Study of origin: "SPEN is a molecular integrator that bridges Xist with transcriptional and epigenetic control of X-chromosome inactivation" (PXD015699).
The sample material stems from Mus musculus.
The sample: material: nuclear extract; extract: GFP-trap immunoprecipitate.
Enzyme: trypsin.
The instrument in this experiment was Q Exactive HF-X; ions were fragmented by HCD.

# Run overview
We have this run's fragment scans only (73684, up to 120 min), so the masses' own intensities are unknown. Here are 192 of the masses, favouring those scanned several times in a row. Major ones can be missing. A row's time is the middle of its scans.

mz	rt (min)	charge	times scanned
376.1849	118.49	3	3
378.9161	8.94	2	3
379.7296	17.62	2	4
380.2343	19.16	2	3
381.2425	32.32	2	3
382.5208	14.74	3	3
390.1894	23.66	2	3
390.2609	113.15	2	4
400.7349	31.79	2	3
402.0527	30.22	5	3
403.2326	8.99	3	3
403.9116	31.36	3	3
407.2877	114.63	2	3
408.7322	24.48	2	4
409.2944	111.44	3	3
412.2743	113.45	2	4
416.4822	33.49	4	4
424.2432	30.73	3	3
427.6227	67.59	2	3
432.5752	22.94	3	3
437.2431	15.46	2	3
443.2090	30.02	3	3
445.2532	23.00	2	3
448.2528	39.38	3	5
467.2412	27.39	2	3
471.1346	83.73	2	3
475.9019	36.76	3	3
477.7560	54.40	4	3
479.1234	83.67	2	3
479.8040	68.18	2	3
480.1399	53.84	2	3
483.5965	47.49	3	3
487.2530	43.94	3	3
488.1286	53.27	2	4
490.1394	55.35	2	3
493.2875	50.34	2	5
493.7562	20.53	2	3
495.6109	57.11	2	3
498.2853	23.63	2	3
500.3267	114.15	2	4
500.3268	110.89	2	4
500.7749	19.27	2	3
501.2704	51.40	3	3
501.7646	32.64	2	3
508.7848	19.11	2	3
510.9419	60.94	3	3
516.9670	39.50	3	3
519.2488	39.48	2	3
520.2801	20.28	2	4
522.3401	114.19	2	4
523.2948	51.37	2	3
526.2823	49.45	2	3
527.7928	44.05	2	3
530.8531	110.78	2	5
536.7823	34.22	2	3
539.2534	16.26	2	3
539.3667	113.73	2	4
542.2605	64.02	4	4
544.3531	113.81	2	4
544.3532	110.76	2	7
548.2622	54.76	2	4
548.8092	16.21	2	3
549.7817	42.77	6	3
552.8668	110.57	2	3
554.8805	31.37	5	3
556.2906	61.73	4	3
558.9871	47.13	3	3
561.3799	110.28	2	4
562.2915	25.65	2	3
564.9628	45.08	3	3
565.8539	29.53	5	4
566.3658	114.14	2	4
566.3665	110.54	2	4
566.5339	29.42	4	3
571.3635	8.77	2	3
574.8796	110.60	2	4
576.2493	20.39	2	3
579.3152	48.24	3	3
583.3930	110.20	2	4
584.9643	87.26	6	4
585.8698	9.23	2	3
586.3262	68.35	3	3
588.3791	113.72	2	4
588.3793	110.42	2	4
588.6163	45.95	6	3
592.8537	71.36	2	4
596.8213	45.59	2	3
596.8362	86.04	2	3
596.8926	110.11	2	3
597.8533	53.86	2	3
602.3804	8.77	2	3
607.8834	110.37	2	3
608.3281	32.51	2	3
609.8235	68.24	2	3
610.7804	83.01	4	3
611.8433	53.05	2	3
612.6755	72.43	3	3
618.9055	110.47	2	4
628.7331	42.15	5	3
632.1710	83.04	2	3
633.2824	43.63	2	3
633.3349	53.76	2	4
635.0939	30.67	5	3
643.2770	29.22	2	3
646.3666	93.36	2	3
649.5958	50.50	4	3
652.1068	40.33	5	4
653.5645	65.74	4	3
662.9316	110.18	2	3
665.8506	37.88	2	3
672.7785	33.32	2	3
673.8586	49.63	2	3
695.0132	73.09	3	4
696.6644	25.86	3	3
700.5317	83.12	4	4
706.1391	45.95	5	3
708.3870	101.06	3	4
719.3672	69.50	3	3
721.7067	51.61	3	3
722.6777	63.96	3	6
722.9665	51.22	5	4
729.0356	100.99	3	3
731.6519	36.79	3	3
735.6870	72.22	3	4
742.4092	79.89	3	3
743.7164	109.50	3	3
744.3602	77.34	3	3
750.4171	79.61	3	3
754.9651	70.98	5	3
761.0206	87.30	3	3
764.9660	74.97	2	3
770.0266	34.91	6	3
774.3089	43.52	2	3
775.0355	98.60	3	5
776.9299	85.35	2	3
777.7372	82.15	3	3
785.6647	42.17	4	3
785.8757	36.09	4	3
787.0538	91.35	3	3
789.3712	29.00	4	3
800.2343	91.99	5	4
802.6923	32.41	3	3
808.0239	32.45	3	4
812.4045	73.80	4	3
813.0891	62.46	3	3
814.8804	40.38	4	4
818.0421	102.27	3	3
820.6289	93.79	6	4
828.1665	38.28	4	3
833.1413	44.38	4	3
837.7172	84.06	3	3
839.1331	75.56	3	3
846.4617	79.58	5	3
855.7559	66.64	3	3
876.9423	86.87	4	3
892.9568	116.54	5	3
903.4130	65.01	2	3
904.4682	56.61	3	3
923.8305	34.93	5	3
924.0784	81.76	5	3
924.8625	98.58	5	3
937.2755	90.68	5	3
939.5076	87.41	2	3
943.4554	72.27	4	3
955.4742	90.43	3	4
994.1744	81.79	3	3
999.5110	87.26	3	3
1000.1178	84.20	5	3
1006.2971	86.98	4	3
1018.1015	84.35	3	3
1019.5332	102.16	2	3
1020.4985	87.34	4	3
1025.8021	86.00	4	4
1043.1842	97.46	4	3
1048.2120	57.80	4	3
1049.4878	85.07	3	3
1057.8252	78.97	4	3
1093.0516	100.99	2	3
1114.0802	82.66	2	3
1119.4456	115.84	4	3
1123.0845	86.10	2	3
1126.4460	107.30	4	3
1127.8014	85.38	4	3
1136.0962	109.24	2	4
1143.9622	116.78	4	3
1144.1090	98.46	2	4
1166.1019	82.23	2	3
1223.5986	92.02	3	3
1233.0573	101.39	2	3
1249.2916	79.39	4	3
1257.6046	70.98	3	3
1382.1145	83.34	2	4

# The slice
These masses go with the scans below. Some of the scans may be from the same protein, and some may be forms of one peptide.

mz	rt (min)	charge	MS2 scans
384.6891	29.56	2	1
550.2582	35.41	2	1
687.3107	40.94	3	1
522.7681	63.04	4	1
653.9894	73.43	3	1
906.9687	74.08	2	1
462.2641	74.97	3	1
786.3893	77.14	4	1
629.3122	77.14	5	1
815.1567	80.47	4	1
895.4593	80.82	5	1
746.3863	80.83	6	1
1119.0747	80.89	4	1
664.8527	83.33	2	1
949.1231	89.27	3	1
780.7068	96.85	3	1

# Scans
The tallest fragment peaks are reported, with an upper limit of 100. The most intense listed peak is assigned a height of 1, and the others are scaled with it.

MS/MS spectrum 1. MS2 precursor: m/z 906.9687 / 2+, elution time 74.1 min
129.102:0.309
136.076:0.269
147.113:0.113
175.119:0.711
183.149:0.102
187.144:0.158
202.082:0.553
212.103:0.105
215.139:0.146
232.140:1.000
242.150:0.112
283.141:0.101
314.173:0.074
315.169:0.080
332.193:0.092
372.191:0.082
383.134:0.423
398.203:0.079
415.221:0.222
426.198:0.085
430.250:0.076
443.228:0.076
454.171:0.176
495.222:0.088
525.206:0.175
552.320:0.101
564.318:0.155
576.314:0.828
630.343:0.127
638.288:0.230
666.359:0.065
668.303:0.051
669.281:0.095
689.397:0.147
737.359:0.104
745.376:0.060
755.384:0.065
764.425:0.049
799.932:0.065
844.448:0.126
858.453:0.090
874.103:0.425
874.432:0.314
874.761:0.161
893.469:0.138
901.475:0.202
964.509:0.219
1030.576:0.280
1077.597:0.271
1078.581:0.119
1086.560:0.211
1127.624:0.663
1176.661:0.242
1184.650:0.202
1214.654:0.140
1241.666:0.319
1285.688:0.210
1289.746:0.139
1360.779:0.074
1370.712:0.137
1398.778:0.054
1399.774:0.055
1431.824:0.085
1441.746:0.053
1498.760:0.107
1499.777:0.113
Fragment annotation:
  576.314 y5
  1127.624 y10
  202.082 b2
  1241.666 y12
  129.102 y1-H2O
  1030.576 y9
  1184.650 y11
  564.318 y10²⁺
  689.397 y6
  1370.712 y13
  147.113 y1
  242.150 internal IGA
  1498.760 y15
  212.103 internal GGP
  552.320 internal PPPFL
  669.281 b8-NH3
  332.193 y3
  426.198 b5-NH3
  372.191 b4
  315.169 b3
  443.228 b5
  1441.746 y14
  668.303 b8-H2O
Candidates, best first:
  SNIGAEGGPPPFLPFGQK (confidence 0.99)
Source protein: Tudor domain-containing protein 3 (Tdrd3, Q91W18)
Further peaks fit a co-eluting peptide: TLAEIAKVELDNMPLR/2 at m/z 907.00, with y1 175.119, b2 215.139, b4 415.221, y5 630.343, y7 858.453, y9 1086.560, y10 1214.654, y11 1285.688, y12 1398.778

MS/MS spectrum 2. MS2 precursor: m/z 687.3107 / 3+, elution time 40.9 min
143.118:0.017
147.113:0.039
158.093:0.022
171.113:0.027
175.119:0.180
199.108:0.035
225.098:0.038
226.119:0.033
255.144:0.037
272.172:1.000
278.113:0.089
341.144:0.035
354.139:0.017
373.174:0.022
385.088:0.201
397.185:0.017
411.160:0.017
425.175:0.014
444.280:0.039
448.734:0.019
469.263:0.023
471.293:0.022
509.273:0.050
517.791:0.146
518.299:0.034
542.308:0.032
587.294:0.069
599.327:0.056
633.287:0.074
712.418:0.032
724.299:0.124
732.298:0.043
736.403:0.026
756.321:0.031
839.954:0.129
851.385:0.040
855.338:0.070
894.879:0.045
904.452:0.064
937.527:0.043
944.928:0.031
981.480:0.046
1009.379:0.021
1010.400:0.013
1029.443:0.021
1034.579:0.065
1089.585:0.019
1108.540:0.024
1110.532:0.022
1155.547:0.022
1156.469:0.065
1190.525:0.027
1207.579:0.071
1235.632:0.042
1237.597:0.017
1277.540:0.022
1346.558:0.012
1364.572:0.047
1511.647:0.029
Fragment annotation:
  272.172 y2
  175.119 y1
  278.113 b3
  633.287 internal PYEKD
  1156.469 b11
  904.452 y7
  894.879 b16²⁺
  225.098 internal SH
  255.144 y2-NH3
  1108.540 y9
  373.174 internal EKD
  158.093 y1-NH3
  354.139 internal SHE
  411.160 internal SHEG
Candidates, best first:
  GGYFSSSHEGFPYEKDPR (confidence 0.90)
Source protein: ETS translocation variant 5 (Etv5, Q9CXC9)

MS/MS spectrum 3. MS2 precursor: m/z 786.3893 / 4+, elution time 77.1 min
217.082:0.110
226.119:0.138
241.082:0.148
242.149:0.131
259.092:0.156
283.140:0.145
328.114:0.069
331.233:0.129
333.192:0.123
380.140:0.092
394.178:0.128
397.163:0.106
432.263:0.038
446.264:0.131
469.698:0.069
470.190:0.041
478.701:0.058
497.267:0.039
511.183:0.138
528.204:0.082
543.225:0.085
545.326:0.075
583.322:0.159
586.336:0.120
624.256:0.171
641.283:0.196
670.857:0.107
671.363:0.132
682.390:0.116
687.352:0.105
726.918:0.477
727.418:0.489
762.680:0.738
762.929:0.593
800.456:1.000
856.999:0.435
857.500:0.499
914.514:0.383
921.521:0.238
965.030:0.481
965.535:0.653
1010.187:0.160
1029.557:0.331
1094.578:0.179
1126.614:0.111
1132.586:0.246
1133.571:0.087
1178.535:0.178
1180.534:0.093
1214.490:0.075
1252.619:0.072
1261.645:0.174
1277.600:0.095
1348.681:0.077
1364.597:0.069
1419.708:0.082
Fragment annotation:
  800.456 y14²⁺
  965.535 y17²⁺+i
  857.500 y15²⁺+i
  727.418 y13²⁺+i
  965.030 y17²⁺
  726.918 y13²⁺
  856.999 y15²⁺
  1029.557 y18²⁺
  921.521 y16²⁺
  641.283 b5
  1178.535 b20-H2O²⁺
  624.256 b5-NH3
  259.092 internal EE
  241.082 internal EE-H2O
  511.183 b4-NH3
  446.264 y4
  331.233 y3
  682.390 y6
  1126.614 y10
  217.082 internal ES
  397.163 b3
  687.352 y24⁴⁺
  380.140 b3-NH3
  543.225 b9²⁺
  528.204 b4
  1214.490 b10
  545.326 y5
  469.698 b8-H2O²⁺
  478.701 b8²⁺
  470.190 b8-NH3²⁺
Candidates, best first:
  QMHMIGEEEESEIFGLRFPLSHVDALK (confidence 0.99)
Source protein: Ribosomal oxygenase 2 (Riox2, Q8CD15)

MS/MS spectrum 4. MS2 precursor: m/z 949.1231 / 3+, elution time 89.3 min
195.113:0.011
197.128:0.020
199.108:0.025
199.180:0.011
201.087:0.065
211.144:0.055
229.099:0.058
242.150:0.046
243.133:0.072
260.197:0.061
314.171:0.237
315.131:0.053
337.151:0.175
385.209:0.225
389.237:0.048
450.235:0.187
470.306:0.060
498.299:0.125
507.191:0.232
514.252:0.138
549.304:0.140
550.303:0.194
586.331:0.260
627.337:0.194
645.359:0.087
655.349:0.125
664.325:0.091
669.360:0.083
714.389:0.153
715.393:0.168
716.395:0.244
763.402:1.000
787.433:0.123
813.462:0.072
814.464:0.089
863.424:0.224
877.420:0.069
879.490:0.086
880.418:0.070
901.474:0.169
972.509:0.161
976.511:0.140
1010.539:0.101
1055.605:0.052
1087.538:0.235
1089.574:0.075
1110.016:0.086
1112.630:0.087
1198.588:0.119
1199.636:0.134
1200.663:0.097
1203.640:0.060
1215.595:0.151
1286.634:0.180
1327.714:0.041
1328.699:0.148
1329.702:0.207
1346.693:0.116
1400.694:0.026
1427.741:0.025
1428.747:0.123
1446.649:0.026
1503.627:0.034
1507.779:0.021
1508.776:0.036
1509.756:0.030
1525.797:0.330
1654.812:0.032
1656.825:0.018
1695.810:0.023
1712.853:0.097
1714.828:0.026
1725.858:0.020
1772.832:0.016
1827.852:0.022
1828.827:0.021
Fragment annotation:
  716.395 y6
  314.171 b3
  1087.538 y10
  507.191 internal PMYD
  385.209 b4
  627.337 b6
  1286.634 y12
  901.474 y8
  972.509 y9
  1215.595 y11
  498.299 b5
  787.433 y7
  1712.853 y16
  645.359 y5
  1110.016 y20²⁺
  260.197 y2
  315.131 internal AQD
  389.237 y3
  1446.649 b13
  1695.810 y16-NH3
  1827.852 y17
Candidates, best first:
  ALEALEPMYDPDTLAQDANAAQQELK (confidence 0.98)
Source protein: General transcription factor IIIC, polypeptide 3 (Gtf3c3, Q3TMP1)

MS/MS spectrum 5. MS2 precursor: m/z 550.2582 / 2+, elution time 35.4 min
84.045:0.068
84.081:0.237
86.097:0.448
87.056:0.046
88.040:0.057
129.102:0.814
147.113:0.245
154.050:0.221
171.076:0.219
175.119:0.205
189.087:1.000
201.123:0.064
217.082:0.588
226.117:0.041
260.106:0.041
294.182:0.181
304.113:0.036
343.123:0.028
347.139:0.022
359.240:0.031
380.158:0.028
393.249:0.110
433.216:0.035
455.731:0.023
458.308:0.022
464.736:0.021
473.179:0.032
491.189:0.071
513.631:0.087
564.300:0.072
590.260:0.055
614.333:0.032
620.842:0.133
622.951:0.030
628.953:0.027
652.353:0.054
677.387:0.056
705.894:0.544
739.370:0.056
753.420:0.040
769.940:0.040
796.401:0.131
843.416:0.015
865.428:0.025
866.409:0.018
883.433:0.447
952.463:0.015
Fragment annotation:
  189.087 a2
  129.102 y1-H2O
  217.082 b2
  883.433 y8
  147.113 y1
  84.081 Imm-K-NH3
  294.182 y2
  796.401 y7
  393.249 y3
  84.045 Imm-E-H2O
  652.353 y5
  260.106 internal MQ
  304.113 b3
  433.216 y8-H2O²⁺
  343.123 b4-H2O
  865.428 y8-H2O
  347.139 internal SMQ
  866.409 y8-NH3
Candidates, best first:
  SESGSMQVFK (confidence 0.99)
Source protein: Krueppel-like factor 8 (Klf8, Q8BLM0)

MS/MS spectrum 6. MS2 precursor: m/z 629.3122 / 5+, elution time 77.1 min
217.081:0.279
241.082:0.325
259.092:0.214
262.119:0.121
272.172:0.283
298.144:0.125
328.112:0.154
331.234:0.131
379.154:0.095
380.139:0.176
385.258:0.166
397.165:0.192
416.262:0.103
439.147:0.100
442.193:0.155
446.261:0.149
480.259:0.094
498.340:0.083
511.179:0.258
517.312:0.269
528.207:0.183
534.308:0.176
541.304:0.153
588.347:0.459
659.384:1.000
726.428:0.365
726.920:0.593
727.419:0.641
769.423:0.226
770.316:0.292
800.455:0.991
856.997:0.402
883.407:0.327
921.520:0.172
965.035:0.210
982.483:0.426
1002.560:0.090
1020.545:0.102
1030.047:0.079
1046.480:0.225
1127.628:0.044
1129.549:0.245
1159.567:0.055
The same neutral mass as scan 3, in a different charge state and at about the same time. The peaks in common include scan 3's b4, y3, y4, y13²⁺, y14²⁺, y15²⁺, y16²⁺ and y17²⁺.
Fragment annotation:
  800.455 y14²⁺
  727.419 y13²⁺+i
  726.920 y13²⁺
  856.997 y15²⁺
  511.179 b4-NH3
  769.423 y7
  965.035 y17²⁺
  397.165 b3
  528.207 b4
  380.139 b3-NH3
  534.308 internal PLSHV
  921.520 y16²⁺
  446.261 y4
  331.234 y3
  1020.545 y18-H2O²⁺
  379.154 b3-H2O
Candidates, best first:
  QMHMIGEEEESEIFGLRFPLSHVDALK (confidence 0.90)
Source protein: Ribosomal oxygenase 2 (Riox2, Q8CD15)
Further peaks fit a co-eluting peptide: VLAEQPSAADFVAATLQR/3 at m/z 629.67, with y3 416.262, y4 517.312, y5 588.347, y6 659.384, b10 982.483, b11 1129.549

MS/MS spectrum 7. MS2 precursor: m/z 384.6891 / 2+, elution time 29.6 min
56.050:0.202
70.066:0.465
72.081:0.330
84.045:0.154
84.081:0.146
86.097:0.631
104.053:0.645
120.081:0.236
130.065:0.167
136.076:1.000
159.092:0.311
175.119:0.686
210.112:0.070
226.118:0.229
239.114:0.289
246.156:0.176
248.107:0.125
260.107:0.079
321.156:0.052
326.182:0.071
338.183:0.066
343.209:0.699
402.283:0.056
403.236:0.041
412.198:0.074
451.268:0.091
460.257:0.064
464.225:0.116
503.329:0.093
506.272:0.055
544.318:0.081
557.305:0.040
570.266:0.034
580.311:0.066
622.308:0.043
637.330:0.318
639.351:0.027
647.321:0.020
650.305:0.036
Fragment annotation:
  104.053 Imm-M
  637.330 y6
  120.081 Imm-F
  84.045 Imm-Q-NH3
  84.081 Imm-K-NH3
  260.107 b3
  580.311 y5
Candidates, best first:
  MGAQFSK (confidence 0.45)
Source protein: Myristoylated alanine-rich C-kinase substrate (Marcks, P26645), if the peptide is right

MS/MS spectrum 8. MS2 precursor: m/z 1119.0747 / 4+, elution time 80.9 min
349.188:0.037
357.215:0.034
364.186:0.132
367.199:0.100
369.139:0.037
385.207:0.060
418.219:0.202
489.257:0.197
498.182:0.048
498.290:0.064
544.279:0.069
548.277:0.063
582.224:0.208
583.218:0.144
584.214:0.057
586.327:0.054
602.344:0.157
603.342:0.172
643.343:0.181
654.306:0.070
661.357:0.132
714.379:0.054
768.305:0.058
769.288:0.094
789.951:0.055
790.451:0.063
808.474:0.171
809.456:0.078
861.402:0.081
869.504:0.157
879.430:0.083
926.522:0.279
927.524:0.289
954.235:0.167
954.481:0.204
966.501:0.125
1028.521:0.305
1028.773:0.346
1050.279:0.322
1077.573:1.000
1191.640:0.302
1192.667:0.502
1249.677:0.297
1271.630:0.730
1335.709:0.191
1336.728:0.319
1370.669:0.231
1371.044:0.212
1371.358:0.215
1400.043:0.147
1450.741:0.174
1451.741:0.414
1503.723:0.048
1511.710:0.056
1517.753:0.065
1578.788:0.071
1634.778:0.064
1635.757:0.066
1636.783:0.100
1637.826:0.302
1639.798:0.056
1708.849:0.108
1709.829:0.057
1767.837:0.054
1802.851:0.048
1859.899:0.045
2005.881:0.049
Fragment annotation:
  1077.573 y9
  1271.630 b23²⁺
  643.343 b6-H2O
  603.342 y10²⁺
  808.474 y6
  661.357 b6
  364.186 b3
  544.279 b5-H2O
  790.451 y13²⁺+i
  385.207 internal SPTV
  789.951 y13²⁺
Candidates, best first:
  LYSPTVPLAHEYSVESEDRIGTPTHDFLLKPGDLLYFPR (confidence 0.60)
Source protein: Ribosomal oxygenase 2 (Riox2, Q8CD15), if the peptide is right

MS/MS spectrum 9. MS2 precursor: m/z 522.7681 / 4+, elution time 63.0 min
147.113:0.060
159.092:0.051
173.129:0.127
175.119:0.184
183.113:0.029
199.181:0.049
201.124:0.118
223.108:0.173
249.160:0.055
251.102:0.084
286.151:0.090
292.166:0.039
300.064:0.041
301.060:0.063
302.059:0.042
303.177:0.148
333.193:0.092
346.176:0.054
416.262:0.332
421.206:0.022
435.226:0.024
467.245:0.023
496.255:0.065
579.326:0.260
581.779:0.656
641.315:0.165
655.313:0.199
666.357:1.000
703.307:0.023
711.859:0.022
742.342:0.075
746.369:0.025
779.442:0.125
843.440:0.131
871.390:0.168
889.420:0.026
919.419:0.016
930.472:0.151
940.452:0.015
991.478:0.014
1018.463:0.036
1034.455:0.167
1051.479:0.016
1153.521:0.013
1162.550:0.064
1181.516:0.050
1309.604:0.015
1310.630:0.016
Fragment annotation:
  666.357 y5
  581.779 b10²⁺
  416.262 y3
  579.326 y4
  655.313 b11²⁺
  175.119 y1
  223.108 internal SY-CO
  303.177 y2
  173.129 internal IS-CO
  779.442 y6
  201.124 internal IS
  286.151 y2-NH3
  251.102 internal SY
  1162.550 b10
  346.176 b6²⁺
  292.166 b2
  183.113 internal IS-H2O
  746.369 b13-H2O²⁺
  467.245 b8²⁺
  421.206 b3
  711.859 b12²⁺
Candidates, best first:
  KYEGGRELNDFISYLQR (confidence 0.99)
Source protein: Protein disulfide-isomerase A3 (Pdia3, P27773)

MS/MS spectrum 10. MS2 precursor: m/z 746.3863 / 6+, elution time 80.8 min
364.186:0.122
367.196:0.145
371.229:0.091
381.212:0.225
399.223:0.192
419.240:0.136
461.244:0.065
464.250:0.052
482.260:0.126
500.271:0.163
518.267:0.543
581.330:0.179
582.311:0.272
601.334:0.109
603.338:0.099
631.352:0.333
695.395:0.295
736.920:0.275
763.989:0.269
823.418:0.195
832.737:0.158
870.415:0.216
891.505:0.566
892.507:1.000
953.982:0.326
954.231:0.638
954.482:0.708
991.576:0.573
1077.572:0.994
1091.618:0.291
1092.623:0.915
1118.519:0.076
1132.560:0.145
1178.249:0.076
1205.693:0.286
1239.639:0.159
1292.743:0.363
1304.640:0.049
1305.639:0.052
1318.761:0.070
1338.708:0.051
Fragment annotation:
  1077.572 y9
  695.395 y5
  582.311 y4
  419.240 y3
  364.186 b3
  603.338 y10²⁺
  1318.761 y11
  461.244 b4
Candidates, best first:
  LYSPTVPLAHEYSVESEDRIGTPTHDFLLKPGDLLYFPR (confidence 0.60)
Source protein: Ribosomal oxygenase 2 (Riox2, Q8CD15), if the peptide is right
Further peaks fit a co-eluting peptide: LVEGILHAPDAGWGNLVYVVNYPKDNK/4 at m/z 746.14, with b4 399.223, y5 601.334, y10 1239.639, y11 1338.708

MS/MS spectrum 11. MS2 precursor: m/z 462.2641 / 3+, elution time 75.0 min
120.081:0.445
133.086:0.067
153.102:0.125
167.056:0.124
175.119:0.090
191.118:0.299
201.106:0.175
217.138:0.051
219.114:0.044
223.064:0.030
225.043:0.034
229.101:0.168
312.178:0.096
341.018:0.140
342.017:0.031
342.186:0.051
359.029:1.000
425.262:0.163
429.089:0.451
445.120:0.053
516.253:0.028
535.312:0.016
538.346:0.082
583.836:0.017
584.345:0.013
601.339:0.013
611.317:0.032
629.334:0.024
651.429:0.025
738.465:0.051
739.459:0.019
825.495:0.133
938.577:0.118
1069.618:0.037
Fragment annotation:
  120.081 Imm-F
  191.118 a2
  201.106 internal PM-CO
  229.101 internal PM
  425.262 y3
  825.495 y7
  938.577 y8
  312.178 y2
  175.119 y1
  538.346 y4
  342.186 internal PML
  738.465 y6
  219.114 b2
  1069.618 y9
  516.253 internal PMLSS
  651.429 y5
  629.334 internal PMLSSL
  583.836 y10²⁺
  535.312 y9²⁺
Candidates, best first:
  AFPMLSSLILHR (confidence 0.99)
Source protein: Ras-responsive element-binding protein 1 (Rreb1, Q3UH06)

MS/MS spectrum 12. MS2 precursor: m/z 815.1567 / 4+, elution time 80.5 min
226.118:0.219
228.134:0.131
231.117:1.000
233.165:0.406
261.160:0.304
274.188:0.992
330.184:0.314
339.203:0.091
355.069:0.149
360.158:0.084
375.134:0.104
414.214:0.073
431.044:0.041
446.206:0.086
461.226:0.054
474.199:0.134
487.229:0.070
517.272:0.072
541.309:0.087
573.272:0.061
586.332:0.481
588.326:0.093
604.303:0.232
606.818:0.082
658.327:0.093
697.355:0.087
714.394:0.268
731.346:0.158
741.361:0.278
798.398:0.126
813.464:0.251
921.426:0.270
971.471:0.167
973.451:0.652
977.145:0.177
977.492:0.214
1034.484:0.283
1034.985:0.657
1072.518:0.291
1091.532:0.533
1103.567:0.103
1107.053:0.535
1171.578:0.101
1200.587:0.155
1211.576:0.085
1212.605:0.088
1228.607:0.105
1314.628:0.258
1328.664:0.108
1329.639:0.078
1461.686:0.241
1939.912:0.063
Fragment annotation:
  231.117 b2
  274.188 y2
  973.451 y8
  1107.053 y18²⁺
  233.165 internal IF-CO
  330.184 b3
  261.160 internal IF
  1072.518 y9
  741.361 y6
  1314.628 y11
  1461.686 y12
  604.303 y5
  226.118 internal PQ
  731.346 y12²⁺
  1200.587 y10
  474.199 internal VMEN
  228.134 internal NI
  375.134 internal MEN
  339.203 internal PQL
  360.158 internal VME
  414.214 internal LWN
  517.272 y4
  487.229 y8²⁺
  461.226 b4
Candidates, best first:
  VMVMENVNKPQLWNIFNQVTMHSQDVR (confidence 0.99)
Source protein: General transcription factor IIIC, polypeptide 3 (Gtf3c3, Q3TMP1)

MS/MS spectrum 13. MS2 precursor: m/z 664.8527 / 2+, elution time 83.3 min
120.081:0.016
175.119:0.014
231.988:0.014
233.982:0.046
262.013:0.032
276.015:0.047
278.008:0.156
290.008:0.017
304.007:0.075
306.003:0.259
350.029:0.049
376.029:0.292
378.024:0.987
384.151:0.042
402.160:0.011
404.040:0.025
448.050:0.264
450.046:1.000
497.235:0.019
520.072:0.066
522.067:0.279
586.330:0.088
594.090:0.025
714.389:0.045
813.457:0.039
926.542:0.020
Fragment annotation:
  586.330 y6
  714.389 y8
  175.119 y1
Candidates, best first:
  EIKDAGGASGPLGR at M+1 (confidence 0.60)
Source protein: Fanconi anemia group M protein homolog (Fancm, Q8BGE5), if the peptide is right

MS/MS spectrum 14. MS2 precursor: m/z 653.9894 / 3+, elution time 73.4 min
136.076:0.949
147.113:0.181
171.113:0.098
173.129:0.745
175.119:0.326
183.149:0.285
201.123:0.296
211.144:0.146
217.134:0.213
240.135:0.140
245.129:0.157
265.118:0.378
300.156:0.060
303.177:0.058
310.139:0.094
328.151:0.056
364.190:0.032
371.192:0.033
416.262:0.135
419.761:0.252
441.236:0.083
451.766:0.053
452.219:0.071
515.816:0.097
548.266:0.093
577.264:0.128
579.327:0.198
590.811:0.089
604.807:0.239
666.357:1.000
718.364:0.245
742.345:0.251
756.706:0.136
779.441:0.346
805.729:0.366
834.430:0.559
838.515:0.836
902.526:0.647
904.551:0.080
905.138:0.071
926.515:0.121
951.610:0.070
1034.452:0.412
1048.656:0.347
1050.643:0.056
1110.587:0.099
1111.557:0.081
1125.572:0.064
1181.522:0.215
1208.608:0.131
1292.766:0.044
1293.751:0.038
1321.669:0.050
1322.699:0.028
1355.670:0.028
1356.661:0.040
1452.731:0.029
Against scan 9, the neutral mass is about 128.10 Da lighter. Shared peaks include scan 9's y1, y2, y3, y4, y5 and y6. Shifted by that mass: scan 9's b10 to 1034.452 (b9 here).
Fragment annotation:
  666.357 y5
  136.076 Imm-Y
  834.430 y14²⁺
  1034.452 b9
  265.118 a2
  779.441 y6
  175.119 y1
  1181.522 b10
  579.327 y4
  416.262 y3
  926.515 y7
  303.177 y2
Candidates, best first:
  YEGGRELNDFISYLQR (confidence 0.99)
Source protein: Protein disulfide-isomerase A3 (Pdia3, P27773)
Further peaks fit a co-eluting peptide: LPTEPPRWSSGLPFPIPPREVIK/4 at m/z 654.12, with y1 147.113, b2 211.144, b4 441.236, y7 838.515, y9 1048.656, b11 1208.608, y11 1292.766

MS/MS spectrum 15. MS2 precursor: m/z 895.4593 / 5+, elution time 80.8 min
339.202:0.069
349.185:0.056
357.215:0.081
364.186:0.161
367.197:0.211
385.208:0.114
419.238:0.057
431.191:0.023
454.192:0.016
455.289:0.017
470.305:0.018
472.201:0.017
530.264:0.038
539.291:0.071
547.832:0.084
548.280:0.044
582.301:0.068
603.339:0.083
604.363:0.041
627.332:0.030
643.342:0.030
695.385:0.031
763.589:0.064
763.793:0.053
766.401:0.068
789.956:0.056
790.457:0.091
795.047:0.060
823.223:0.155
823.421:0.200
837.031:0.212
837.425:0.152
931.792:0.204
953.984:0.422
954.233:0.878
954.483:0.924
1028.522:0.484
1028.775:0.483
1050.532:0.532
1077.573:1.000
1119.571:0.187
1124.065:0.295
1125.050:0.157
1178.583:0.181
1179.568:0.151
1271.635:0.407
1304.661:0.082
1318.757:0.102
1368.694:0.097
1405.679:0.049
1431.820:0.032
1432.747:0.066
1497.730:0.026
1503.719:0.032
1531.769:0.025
Fragment annotation:
  1077.573 y9
  1271.635 b23²⁺
  364.186 b3
  385.208 internal SPTV
  1318.757 y11
  790.457 y13²⁺+i
  603.339 y10²⁺
  1304.661 y34³⁺
  539.291 y9²⁺
  582.301 y4
  419.238 y3
  789.956 y13²⁺
  548.280 internal PLAHE
  1431.820 y12
  695.385 y5
  643.342 b6-H2O
Candidates, best first:
  LYSPTVPLAHEYSVESEDRIGTPTHDFLLKPGDLLYFPR (confidence 0.90)
Source protein: Ribosomal oxygenase 2 (Riox2, Q8CD15)

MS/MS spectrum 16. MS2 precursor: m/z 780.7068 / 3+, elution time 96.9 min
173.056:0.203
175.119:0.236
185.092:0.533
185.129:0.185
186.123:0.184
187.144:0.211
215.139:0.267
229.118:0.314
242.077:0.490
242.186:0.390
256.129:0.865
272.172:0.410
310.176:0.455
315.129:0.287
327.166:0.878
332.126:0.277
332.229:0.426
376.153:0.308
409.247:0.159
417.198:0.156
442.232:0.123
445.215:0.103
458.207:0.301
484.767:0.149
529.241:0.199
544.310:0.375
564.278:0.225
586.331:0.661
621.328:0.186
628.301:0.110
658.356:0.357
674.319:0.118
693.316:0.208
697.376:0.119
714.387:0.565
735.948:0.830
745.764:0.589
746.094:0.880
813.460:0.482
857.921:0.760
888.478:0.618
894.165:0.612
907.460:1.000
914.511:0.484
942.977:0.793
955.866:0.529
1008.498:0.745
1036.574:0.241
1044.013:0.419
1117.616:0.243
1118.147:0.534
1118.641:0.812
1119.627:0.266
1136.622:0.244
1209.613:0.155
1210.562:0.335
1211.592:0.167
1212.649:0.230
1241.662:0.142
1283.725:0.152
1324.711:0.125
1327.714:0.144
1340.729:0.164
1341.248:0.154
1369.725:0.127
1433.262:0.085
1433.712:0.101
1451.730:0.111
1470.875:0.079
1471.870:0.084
Fragment annotation:
  907.460 y7
  272.172 y2
  1210.562 y10
  315.129 b3
  175.119 y1
  564.278 y4
  693.316 y5
  1451.730 y12
  1433.712 y12-H2O
Candidates, best first:
  DAQMMAQILKDMGITEYEPR (confidence 0.90)
Source protein: Transcription initiation factor TFIID subunit 9 (Taf9, Q8VI33)

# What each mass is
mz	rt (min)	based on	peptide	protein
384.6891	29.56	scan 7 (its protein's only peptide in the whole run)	MGAQFSK (only a guess)	Marcks, if the peptide is right (rests on one peptide)
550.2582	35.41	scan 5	SESGSMQVFK	Klf8
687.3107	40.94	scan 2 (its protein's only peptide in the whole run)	GGYFSSSHEGFPYEKDPR	Etv5 (rests on one peptide)
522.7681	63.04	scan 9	KYEGGRELNDFISYLQR	Pdia3
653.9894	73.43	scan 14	YEGGRELNDFISYLQR	Pdia3
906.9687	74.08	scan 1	SNIGAEGGPPPFLPFGQK	Tdrd3
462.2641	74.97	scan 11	AFPMLSSLILHR	Rreb1
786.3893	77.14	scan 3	QMHMIGEEEESEIFGLRFPLSHVDALK	Riox2
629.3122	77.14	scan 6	QMHMIGEEEESEIFGLRFPLSHVDALK	Riox2
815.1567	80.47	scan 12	VMVMENVNKPQLWNIFNQVTMHSQDVR	Gtf3c3
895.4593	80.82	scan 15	LYSPTVPLAHEYSVESEDRIGTPTHDFLLKPGDLLYFPR	Riox2
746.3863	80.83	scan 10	LYSPTVPLAHEYSVESEDRIGTPTHDFLLKPGDLLYFPR (uncertain)	Riox2, if the peptide is right
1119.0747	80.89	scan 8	LYSPTVPLAHEYSVESEDRIGTPTHDFLLKPGDLLYFPR (uncertain)	Riox2, if the peptide is right
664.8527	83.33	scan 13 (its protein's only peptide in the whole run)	EIKDAGGASGPLGR at M+1 (uncertain)	Fancm, if the peptide is right (rests on one peptide)
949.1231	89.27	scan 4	ALEALEPMYDPDTLAQDANAAQQELK	Gtf3c3
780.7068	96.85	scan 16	DAQMMAQILKDMGITEYEPR	Taf9

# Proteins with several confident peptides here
- Scans 3, 6 and 15: 2 peptides of Ribosomal oxygenase 2 (Riox2, Q8CD15). These scans cover residues 198-236 and 402-428 of its 465 residues. Scans 8 and 10 may belong here too.
- Scans 4 and 12: 2 peptides of General transcription factor IIIC, polypeptide 3 (Gtf3c3, Q3TMP1). These scans cover residues 505-530 and 687-713 of its 882 residues.
- Scans 9 and 14: 2 peptides of Protein disulfide-isomerase A3 (Pdia3, P27773). These scans cover residues 466-482 of its 505 residues.